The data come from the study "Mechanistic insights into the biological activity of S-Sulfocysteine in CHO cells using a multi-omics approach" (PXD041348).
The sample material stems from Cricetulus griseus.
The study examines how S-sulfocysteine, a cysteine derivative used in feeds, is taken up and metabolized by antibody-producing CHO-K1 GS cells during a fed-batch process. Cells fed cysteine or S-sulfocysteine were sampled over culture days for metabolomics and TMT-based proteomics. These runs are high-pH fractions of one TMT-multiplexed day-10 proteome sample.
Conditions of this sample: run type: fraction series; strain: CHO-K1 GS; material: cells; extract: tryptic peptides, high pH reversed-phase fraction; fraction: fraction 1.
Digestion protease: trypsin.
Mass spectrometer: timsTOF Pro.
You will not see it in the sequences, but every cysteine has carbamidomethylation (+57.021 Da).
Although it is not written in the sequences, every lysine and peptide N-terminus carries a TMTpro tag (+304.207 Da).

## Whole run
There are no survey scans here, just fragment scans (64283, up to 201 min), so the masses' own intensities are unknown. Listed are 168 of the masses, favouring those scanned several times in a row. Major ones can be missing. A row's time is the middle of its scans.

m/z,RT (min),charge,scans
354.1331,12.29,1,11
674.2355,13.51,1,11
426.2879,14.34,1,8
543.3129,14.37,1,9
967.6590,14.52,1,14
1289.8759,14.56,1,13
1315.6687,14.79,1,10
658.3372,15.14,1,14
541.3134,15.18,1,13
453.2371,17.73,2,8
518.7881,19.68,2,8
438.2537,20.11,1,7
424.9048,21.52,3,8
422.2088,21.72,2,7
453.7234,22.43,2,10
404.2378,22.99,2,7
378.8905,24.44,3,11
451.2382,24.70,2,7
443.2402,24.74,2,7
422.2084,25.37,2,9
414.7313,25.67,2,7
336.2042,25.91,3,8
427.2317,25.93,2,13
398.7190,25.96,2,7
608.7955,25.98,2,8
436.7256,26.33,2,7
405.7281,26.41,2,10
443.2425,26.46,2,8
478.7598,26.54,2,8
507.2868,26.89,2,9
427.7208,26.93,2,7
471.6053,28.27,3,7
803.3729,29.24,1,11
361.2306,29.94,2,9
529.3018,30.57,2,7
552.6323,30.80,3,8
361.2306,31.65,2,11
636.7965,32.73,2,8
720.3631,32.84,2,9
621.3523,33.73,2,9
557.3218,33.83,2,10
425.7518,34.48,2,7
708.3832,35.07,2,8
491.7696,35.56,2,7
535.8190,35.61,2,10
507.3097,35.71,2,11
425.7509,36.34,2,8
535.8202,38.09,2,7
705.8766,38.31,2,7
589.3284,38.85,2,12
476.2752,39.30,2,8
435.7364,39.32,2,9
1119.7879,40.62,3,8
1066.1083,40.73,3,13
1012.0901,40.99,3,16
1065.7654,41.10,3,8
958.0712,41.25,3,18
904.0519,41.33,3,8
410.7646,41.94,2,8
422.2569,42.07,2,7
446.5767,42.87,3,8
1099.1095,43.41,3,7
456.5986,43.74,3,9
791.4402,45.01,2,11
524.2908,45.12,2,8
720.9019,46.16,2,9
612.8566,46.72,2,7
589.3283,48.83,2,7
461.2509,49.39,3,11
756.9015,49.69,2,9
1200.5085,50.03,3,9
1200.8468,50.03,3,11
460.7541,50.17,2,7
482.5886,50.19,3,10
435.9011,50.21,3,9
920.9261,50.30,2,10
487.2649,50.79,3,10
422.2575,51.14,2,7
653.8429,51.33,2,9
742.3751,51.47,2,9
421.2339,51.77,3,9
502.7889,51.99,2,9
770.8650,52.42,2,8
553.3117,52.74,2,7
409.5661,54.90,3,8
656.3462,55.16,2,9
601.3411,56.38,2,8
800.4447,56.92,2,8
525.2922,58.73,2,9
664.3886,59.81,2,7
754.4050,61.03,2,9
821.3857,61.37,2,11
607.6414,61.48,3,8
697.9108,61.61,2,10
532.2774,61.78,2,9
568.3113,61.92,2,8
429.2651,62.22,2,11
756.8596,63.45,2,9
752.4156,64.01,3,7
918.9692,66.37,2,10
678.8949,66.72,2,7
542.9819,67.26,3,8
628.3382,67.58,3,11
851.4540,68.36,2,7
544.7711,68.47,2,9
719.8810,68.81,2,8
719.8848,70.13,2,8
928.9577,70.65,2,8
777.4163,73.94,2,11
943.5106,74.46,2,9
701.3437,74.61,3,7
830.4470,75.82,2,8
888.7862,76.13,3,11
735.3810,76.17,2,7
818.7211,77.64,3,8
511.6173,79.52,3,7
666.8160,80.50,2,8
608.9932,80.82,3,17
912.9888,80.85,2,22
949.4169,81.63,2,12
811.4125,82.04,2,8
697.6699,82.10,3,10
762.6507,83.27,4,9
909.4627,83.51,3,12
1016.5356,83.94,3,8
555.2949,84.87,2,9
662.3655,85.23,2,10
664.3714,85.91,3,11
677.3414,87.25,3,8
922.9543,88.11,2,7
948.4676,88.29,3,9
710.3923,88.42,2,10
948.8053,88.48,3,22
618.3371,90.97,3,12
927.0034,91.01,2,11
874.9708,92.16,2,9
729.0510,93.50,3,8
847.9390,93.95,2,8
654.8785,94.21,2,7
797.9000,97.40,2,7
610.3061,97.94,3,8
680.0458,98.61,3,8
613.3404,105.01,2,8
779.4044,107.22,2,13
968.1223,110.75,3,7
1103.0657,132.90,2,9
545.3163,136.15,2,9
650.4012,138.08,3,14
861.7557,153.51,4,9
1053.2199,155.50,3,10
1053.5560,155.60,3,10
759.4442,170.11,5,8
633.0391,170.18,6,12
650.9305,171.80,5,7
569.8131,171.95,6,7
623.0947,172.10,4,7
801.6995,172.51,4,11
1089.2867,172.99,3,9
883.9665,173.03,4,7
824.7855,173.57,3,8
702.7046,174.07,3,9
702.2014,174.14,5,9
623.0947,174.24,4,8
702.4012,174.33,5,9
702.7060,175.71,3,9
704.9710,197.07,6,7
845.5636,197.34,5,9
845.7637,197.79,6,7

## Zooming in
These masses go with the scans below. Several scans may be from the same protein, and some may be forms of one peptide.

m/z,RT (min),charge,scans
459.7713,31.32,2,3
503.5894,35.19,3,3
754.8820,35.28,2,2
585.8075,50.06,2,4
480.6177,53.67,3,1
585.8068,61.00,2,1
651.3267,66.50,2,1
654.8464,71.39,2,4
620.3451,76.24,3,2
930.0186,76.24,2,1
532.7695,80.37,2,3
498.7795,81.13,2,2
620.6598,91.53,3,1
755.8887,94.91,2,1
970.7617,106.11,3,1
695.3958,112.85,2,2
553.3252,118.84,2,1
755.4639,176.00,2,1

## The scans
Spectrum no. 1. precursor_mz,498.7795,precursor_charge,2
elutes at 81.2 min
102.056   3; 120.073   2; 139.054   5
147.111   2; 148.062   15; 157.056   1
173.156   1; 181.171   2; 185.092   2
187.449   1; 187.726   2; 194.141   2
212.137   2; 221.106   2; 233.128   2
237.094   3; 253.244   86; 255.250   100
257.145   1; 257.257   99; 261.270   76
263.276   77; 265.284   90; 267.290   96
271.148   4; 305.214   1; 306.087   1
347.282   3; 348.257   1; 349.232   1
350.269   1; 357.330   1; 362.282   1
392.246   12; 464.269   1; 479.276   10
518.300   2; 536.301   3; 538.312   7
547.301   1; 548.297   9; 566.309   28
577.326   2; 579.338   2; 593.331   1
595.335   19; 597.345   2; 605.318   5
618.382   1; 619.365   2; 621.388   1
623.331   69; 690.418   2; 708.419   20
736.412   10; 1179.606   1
Proposed peptide: SSSGLLE, 95%
Assigned peaks: 148.062 y1 | 605.318 y6 | 392.246 b1 | 479.276 b2 | 566.309 b3 | 623.331 b4 | 736.412 b5 | 548.297 b3-H2O | 538.312 a3 | 595.335 a4 | 708.419 a5 | 102.056 E immonium | 305.214 intact tag

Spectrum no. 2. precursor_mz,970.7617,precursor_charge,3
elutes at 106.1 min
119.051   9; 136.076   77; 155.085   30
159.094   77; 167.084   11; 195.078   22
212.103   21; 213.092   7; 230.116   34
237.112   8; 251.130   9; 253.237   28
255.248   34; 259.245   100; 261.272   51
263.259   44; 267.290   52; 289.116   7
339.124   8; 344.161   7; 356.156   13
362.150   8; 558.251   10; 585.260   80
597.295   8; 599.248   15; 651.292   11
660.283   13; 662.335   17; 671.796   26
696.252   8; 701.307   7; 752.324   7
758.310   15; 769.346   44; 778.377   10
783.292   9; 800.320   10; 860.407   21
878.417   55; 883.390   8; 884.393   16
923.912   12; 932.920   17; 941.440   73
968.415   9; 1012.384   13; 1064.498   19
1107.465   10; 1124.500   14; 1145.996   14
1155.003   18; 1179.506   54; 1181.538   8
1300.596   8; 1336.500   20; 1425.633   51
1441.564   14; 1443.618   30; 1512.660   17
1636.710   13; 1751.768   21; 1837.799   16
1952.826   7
Proposed peptide: NDQDTWDYTNPNLSGQGDPGSNPN, 90%
Assigned peaks: 230.116 y2 | 344.161 y3 | 585.260 y6 | 662.335 b3 | 878.417 b5 | 1064.498 b6 | 1179.506 b7 | 1443.618 b9 | 212.103 y2-H2O | 1012.384 y11-NH3 | 1124.500 y12-H2O | 860.407 b5-H2O | 1425.633 b9-H2O | 1636.710 b11-H2O | 1751.768 b12-NH3 | 356.156 internal PGSN | 597.295 internal PNLSGQ | 136.076 Y immonium | 159.094 W immonium

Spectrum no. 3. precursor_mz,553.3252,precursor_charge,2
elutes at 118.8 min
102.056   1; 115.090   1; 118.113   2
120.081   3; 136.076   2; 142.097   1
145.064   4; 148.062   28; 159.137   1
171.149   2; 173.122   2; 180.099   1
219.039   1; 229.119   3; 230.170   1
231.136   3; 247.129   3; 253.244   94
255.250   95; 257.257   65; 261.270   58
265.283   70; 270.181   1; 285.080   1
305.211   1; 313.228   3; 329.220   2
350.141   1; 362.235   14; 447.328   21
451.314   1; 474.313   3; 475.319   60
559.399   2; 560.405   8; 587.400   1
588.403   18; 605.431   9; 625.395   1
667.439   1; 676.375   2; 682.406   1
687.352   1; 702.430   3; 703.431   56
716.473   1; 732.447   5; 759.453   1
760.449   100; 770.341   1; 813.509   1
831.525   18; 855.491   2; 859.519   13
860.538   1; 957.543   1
Proposed peptide: GLIDGVVE, 99%
Assigned peaks: 148.062 y1 | 247.129 y2 | 362.235 b1 | 475.319 b2 | 588.403 b3 | 703.431 b4 | 760.449 b5 | 859.519 b6 | 229.119 y2-H2O | 447.328 a2 | 560.405 a3 | 831.525 a6 | 102.056 E immonium

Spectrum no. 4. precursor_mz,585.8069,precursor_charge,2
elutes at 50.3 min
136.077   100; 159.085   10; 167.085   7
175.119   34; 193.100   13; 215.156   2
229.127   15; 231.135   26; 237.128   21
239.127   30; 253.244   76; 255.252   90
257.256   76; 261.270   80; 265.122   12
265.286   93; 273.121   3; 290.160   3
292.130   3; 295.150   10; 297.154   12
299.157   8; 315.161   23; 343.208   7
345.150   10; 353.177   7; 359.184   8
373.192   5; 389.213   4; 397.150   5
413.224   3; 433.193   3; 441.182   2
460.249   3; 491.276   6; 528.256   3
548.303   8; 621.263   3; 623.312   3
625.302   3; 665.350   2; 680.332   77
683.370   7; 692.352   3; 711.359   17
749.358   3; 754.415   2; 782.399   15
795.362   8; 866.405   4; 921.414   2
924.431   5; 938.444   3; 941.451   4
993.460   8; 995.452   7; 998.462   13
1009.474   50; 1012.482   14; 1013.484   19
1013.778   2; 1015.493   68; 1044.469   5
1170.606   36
Proposed peptide: ADGYAVDR, 99%
Assigned peaks: 175.119 y1 | 389.213 y3 | 460.249 y4 | 623.312 y5 | 680.332 y6 | 795.362 y7 | 491.276 b2 | 548.303 b3 | 711.359 b4 | 782.399 b5 | 273.121 y2-NH3 | 683.370 a4 | 1170.606 precursor | 292.130 internal GYA | 136.077 Y immonium

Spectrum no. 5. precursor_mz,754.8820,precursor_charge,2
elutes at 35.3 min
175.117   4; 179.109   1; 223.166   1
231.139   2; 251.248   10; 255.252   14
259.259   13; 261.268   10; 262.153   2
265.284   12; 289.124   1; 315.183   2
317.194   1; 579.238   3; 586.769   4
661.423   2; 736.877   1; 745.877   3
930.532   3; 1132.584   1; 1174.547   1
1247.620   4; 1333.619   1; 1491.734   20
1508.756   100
Proposed peptide: ISRPGDSDDSR, 90%
Assigned peaks: 175.117 y1 | 262.153 y2 | 579.238 y5 | 661.423 b3 | 930.532 b6 | 1132.584 b8 | 1247.620 b9 | 745.877 precursor-H2O^2+ | 1508.756 precursor

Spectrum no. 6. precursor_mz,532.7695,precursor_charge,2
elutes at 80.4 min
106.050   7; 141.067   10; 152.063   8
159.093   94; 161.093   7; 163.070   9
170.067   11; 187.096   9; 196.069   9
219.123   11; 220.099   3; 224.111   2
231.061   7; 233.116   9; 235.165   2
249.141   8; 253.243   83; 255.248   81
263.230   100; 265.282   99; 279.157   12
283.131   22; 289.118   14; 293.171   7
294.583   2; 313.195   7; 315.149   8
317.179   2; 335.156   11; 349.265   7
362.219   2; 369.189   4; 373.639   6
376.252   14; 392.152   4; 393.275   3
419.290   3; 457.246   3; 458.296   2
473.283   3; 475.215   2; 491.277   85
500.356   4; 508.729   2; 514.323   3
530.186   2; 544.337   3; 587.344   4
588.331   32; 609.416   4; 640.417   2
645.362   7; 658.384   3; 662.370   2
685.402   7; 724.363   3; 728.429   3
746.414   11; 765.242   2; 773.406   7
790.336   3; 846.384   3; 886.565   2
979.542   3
Proposed peptide: ADPWQGS, 95%
Assigned peaks: 106.050 y1 | 163.070 y2 | 376.252 b1 | 491.277 b2 | 588.331 b3 | 159.093 W immonium

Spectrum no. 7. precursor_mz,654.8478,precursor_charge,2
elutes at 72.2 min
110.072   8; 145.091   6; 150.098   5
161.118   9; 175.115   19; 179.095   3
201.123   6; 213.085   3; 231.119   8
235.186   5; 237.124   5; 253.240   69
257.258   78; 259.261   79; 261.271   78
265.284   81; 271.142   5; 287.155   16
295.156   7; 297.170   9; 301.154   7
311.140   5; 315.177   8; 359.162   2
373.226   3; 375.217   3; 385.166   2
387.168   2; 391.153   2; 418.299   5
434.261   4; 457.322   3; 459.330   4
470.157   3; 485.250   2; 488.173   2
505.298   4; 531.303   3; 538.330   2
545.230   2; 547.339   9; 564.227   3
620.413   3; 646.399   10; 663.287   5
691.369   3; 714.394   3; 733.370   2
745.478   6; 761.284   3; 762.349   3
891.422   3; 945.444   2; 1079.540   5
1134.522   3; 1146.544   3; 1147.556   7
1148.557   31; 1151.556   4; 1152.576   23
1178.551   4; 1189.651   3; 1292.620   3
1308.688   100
Proposed peptide: IEVVCNDR, 90%
Assigned peaks: 564.227 y4 | 663.287 y5 | 762.349 y6 | 418.299 b1 | 547.339 b2 | 646.399 b3 | 745.478 b4 | 387.168 y3-NH3 | 1308.688 precursor

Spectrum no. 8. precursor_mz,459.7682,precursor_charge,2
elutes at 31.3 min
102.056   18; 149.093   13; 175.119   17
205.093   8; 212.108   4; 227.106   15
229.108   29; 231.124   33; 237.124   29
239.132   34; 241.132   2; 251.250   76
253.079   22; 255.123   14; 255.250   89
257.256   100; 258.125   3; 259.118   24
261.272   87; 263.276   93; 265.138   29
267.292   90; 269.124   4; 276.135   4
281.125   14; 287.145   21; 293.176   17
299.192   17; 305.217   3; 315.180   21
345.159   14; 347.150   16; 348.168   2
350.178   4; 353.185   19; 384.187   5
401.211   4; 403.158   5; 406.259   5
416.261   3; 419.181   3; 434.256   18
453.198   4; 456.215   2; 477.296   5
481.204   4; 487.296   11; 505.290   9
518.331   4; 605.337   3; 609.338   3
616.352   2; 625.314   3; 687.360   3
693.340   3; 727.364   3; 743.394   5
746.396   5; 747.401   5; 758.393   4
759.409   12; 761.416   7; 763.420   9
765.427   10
Proposed peptide: none found

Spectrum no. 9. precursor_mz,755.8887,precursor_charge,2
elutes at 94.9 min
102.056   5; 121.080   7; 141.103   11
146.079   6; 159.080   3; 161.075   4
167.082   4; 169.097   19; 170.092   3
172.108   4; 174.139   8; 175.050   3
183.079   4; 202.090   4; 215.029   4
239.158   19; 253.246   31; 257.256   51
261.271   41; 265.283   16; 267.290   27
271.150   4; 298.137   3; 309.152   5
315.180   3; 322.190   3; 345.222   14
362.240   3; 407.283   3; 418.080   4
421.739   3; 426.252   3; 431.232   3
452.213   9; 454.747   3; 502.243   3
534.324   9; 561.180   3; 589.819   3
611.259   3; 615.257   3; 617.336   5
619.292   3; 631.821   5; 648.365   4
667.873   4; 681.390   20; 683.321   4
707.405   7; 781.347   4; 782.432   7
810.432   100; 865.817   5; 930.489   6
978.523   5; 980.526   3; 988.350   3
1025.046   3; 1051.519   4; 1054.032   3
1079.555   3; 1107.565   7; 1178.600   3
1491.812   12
Proposed peptide: TGAFEPAEATVN, 98%
Assigned peaks: 534.324 b3 | 681.390 b4 | 810.432 b5 | 978.523 b7 | 1107.565 b8 | 1178.600 b9 | 782.432 a5 | 102.056 E immonium

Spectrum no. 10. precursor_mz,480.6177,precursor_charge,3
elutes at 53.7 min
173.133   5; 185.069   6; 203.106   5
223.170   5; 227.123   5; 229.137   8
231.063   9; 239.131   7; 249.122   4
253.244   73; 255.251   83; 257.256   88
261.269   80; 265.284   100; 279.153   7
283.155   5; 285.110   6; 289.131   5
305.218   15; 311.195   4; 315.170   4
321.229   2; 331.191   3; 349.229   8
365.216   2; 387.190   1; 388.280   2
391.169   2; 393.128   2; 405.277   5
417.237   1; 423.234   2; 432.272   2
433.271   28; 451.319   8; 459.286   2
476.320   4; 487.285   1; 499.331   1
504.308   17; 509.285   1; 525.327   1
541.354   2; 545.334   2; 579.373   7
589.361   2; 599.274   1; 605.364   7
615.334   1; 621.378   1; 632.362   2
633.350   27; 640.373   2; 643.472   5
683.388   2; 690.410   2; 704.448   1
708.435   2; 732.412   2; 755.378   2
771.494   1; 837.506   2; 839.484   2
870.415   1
Proposed peptide: QAEVEQK, 99%
Assigned peaks: 451.319 y1 | 579.373 y2 | 433.271 b1 | 504.308 b2 | 633.350 b3 | 732.412 b4 | 690.410 y3-H2O | 487.285 b2-NH3 | 615.334 b3-H2O | 405.277 a1 | 476.320 a2 | 605.364 a3

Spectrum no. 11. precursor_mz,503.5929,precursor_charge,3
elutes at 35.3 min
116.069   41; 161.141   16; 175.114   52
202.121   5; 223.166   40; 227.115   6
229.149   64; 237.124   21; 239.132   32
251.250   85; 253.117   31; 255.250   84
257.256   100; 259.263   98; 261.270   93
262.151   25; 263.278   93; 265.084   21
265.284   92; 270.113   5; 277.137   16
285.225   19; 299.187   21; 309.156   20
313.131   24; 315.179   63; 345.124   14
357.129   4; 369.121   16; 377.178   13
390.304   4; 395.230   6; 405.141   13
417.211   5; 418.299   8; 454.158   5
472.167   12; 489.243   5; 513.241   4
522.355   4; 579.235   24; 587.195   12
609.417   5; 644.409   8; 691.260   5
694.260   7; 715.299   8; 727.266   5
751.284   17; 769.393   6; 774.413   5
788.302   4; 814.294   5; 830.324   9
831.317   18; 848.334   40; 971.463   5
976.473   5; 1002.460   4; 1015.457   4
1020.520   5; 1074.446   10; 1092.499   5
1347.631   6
Proposed peptide: ISRPGDSDDSR, 90%
Assigned peaks: 262.151 y2 | 377.178 y3 | 579.235 y5 | 694.260 y6 | 751.284 y7 | 848.334 y8 | 418.299 b1 | 830.324 y8-H2O | 831.317 y8-NH3 | 1074.446 y10-NH3 | 644.409 b3-NH3 | 390.304 a1

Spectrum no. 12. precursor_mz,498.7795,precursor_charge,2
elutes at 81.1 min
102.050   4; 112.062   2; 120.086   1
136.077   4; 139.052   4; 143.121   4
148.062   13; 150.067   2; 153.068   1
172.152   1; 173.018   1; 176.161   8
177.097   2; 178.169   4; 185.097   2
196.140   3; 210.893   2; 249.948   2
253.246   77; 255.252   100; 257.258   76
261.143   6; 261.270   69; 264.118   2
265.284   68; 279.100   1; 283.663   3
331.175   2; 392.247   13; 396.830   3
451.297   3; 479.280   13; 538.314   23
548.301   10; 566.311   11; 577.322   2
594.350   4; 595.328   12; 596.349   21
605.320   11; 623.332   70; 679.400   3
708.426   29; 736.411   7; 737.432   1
The same precursor as scan 1 and at about the same time. Shared peaks include that scan's b1, b2, b3, b4, b5, y1 and y6.
Proposed peptide: SSSGLLE, 98%
Assigned peaks: 148.062 y1 | 261.143 y2 | 605.320 y6 | 392.247 b1 | 479.280 b2 | 566.311 b3 | 623.332 b4 | 736.411 b5 | 548.301 b3-H2O | 538.314 a3 | 708.426 a5

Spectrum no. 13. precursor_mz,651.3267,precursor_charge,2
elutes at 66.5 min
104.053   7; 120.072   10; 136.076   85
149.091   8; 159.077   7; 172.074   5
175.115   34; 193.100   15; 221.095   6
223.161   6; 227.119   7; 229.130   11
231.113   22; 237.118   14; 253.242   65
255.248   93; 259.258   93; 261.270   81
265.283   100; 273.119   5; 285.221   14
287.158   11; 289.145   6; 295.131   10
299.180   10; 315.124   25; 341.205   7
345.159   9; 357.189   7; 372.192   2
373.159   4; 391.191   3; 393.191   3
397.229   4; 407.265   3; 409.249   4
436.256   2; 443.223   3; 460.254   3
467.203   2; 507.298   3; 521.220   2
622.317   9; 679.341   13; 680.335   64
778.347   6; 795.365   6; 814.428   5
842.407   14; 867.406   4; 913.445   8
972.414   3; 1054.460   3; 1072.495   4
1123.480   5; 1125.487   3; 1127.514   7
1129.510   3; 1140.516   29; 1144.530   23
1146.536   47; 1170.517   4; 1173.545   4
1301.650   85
Against scan 4, the neutral mass is about 131.04 Da heavier. Recurring here: scan 4's y4, y6 and y7. Shifted by that mass: that scan's b2 to 622.317 (b3 here), b3 to 679.341 (b4 here), b4 to 842.407 (b5 here), b5 to 913.445 (b6 here).
Proposed peptide: MADGYAVDR, 90%
Assigned peaks: 460.254 y4 | 680.335 y6 | 795.365 y7 | 436.256 b1 | 507.298 b2 | 622.317 b3 | 679.341 b4 | 842.407 b5 | 913.445 b6 | 273.119 y2-NH3 | 372.192 y3-NH3 | 443.223 y4-NH3 | 778.347 y7-NH3 | 1301.650 precursor | 104.053 M immonium | 136.076 Y immonium

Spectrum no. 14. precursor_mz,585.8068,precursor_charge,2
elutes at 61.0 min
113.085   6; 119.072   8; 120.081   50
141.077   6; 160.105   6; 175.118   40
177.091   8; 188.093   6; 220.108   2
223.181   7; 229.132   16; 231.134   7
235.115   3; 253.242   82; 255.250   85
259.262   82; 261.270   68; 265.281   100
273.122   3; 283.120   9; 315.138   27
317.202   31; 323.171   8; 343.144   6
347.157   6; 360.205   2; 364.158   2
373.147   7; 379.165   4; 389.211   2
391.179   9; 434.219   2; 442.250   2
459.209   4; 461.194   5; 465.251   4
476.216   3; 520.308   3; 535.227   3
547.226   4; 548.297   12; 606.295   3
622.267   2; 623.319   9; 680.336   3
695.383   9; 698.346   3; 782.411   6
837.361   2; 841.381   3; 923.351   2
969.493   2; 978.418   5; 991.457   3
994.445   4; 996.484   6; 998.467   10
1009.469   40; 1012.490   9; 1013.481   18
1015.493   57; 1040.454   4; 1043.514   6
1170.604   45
Proposed peptide: ADGYAVDR, 25%
Assigned peaks: 175.118 y1 | 389.211 y3 | 623.319 y5 | 680.336 y6 | 548.297 b3 | 782.411 b5 | 996.484 b7 | 273.122 y2-NH3 | 606.295 y5-NH3 | 520.308 a3 | 1170.604 precursor

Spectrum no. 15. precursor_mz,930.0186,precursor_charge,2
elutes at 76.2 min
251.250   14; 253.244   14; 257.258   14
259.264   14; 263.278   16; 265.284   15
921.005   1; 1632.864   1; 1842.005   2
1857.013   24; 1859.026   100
Proposed peptide: TLESQSVETEK, 60%
Assigned peaks: 921.005 precursor-H2O^2+ | 1859.026 precursor

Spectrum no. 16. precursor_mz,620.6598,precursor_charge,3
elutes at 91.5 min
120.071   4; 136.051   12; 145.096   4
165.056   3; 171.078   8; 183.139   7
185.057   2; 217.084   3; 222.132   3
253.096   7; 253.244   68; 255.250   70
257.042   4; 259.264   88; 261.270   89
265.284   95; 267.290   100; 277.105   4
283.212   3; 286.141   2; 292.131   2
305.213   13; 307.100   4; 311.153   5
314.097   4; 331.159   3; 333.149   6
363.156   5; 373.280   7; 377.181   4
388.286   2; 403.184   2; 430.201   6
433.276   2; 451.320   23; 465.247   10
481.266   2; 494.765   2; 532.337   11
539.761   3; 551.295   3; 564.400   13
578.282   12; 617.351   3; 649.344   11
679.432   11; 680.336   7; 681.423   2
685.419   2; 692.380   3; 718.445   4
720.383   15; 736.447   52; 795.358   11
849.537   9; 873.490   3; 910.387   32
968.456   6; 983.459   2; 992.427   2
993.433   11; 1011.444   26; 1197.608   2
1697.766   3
Proposed peptide: CNTDDTIGDLK, 99%
Assigned peaks: 451.320 y1 | 564.400 y2 | 679.432 y3 | 736.447 y4 | 849.537 y5 | 465.247 b1 | 680.336 b3 | 795.358 b4 | 910.387 b5 | 1011.444 b6 | 718.445 y4-H2O | 993.433 b6-H2O | 551.295 a2 | 286.141 internal IGD | 305.213 intact tag

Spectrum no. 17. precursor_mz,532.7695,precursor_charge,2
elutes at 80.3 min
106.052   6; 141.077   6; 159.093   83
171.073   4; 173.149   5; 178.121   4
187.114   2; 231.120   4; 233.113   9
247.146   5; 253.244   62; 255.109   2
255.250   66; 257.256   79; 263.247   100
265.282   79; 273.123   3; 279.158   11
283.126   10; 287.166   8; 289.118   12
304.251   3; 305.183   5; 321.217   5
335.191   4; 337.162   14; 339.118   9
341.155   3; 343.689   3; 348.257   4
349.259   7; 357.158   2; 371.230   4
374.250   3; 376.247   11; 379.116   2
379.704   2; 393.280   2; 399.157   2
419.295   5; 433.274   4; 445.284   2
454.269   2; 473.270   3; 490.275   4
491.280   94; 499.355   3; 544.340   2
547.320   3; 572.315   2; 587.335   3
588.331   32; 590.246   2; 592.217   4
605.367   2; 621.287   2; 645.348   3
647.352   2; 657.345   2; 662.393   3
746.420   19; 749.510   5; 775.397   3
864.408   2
Proposed peptide: ADPWQGS, 30%
Assigned peaks: 376.247 b1 | 491.280 b2 | 588.331 b3 | 273.123 y3-H2O | 473.270 b2-H2O | 348.257 a1 | 159.093 W immonium

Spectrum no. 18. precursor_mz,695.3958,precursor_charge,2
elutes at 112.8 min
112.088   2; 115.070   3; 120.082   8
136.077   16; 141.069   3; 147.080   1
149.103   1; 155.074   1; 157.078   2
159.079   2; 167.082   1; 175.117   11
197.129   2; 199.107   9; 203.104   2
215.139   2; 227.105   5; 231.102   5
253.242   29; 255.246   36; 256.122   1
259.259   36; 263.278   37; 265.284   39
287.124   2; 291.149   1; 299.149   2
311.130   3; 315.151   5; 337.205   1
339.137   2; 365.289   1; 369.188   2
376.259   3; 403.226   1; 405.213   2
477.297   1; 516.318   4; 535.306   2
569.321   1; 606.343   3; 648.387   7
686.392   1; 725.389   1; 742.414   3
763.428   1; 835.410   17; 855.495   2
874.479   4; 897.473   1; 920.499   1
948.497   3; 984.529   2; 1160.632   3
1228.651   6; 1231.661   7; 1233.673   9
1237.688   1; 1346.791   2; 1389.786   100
Proposed peptide: TELPELLDR, 90%
Assigned peaks: 175.117 y1 | 403.226 y3 | 516.318 y4 | 742.414 y6 | 855.495 y7 | 984.529 y8 | 535.306 b2 | 648.387 b3 | 874.479 b5 | 725.389 y6-NH3 | 686.392 precursor-H2O^2+ | 1389.786 precursor | 112.088 R-NH3 immonium

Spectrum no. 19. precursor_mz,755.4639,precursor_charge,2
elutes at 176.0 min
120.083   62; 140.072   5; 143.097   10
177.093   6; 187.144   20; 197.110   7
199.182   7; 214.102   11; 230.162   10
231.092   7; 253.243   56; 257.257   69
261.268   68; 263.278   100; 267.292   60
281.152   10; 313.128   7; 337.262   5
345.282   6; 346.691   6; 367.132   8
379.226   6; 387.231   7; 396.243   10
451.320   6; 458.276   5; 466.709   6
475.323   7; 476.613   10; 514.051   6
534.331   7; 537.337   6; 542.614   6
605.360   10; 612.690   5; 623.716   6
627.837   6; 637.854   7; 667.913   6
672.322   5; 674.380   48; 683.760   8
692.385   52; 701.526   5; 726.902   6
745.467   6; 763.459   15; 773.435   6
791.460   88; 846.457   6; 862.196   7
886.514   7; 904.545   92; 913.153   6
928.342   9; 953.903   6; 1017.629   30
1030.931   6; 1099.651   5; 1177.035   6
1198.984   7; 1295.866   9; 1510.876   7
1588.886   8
Proposed peptide: SVNSVLLFTIL, 95%
Assigned peaks: 605.360 b3 | 692.385 b4 | 791.460 b5 | 904.545 b6 | 1017.629 b7 | 674.380 b4-H2O | 120.083 F immonium

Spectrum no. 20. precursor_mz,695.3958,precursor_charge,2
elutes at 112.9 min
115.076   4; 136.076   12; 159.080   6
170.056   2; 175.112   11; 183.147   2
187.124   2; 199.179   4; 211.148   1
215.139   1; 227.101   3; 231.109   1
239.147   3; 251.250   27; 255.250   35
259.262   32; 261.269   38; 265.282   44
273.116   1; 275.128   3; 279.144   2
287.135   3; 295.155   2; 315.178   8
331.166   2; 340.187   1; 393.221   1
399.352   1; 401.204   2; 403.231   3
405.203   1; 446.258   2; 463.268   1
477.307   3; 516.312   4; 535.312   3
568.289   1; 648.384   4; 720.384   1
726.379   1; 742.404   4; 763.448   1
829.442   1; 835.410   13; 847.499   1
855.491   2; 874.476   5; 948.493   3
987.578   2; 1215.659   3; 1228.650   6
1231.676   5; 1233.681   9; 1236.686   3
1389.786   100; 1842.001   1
The same precursor as scan 18 and at about the same time. Recurring here: that scan's b2, b3, b5, y3, y4, y6 and y7.
Proposed peptide: TELPELLDR, 90%
Assigned peaks: 403.231 y3 | 516.312 y4 | 742.404 y6 | 855.491 y7 | 535.312 b2 | 648.384 b3 | 874.476 b5 | 987.578 b6 | 1215.659 b8 | 273.116 y2-NH3 | 1389.786 precursor

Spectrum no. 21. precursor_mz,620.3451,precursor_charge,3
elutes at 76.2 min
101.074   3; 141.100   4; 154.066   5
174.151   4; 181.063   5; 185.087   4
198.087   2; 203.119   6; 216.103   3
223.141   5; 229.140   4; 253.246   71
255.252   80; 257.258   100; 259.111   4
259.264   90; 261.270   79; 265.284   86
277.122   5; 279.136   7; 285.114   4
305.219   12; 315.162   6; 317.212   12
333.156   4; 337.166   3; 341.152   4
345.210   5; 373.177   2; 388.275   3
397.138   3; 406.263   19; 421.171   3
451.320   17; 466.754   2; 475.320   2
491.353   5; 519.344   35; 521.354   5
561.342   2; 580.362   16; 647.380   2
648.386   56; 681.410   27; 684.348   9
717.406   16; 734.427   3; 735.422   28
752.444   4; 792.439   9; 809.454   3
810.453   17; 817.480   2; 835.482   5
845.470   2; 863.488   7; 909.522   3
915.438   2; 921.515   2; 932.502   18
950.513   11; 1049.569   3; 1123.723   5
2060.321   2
Proposed peptide: TLESQSVETEK, 99%
Assigned peaks: 451.320 y1 | 580.362 y2 | 681.410 y3 | 810.453 y4 | 909.522 y5 | 406.263 b1 | 519.344 b2 | 648.386 b3 | 735.422 b4 | 863.488 b5 | 950.513 b6 | 792.439 y4-H2O | 717.406 b4-H2O | 845.470 b5-H2O | 932.502 b6-H2O | 491.353 a2 | 835.482 a5

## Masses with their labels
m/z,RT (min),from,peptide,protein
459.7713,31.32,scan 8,unknown,-
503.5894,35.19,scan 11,ISRPGDSDDSR,Hnrnpl
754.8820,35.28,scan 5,ISRPGDSDDSR,Hnrnpl
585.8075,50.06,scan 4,ADGYAVDR,Hnrnpl
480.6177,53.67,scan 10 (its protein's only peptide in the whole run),QAEVEQK,Comtd1 (rests on one peptide)
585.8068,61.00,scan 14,ADGYAVDR (only a guess),"Hnrnpl, if the peptide is right"
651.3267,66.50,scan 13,MADGYAVDR,Hnrnpl
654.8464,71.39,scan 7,IEVVCNDR,Peptidyl-prolyl cis-trans isomerase (G3H6F2)
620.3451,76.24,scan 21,TLESQSVETEK,Nle1
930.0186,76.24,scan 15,TLESQSVETEK (uncertain),"Nle1, if the peptide is right"
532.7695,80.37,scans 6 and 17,ADPWQGS,28S ribosomal protein S21 (G3H2V9)
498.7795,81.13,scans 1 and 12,SSSGLLE,Hnrnpl
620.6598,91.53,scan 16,CNTDDTIGDLK,Peptidyl-prolyl cis-trans isomerase (G3H6F2)
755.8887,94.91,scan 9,TGAFEPAEATVN,Nle1
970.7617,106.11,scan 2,NDQDTWDYTNPNLSGQGDPGSNPN,Hnrnpl
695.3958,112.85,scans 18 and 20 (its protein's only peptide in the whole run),TELPELLDR,Yars2 (rests on one peptide)
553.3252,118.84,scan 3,GLIDGVVE,Hnrnpl
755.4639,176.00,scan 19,SVNSVLLFTIL,Hnrnpl

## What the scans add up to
- Scans 1, 2, 3, 4, 5, 11, 12, 13 and 19: 7 peptides of Heterogeneous nuclear ribonucleoprotein L isoform X2 (Hnrnpl, A0A9J7JXV1). These scans cover residues 106-113, 177-198, 276-299, 461-469 and 577-583 of its 624 residues. Scan 14 may belong here too.
- Scans 7 and 16: 2 peptides of Peptidyl-prolyl cis-trans isomerase (I79_005909, G3H6F2). These scans cover residues 39-46 and 55-65 of its 242 residues.
- Scans 9 and 21: 2 peptides of Notchless protein homolog 1 (Nle1, A0A9J7GD12). These scans cover residues 78-88 and 305-316 of its 487 residues. Scan 15 may belong here too.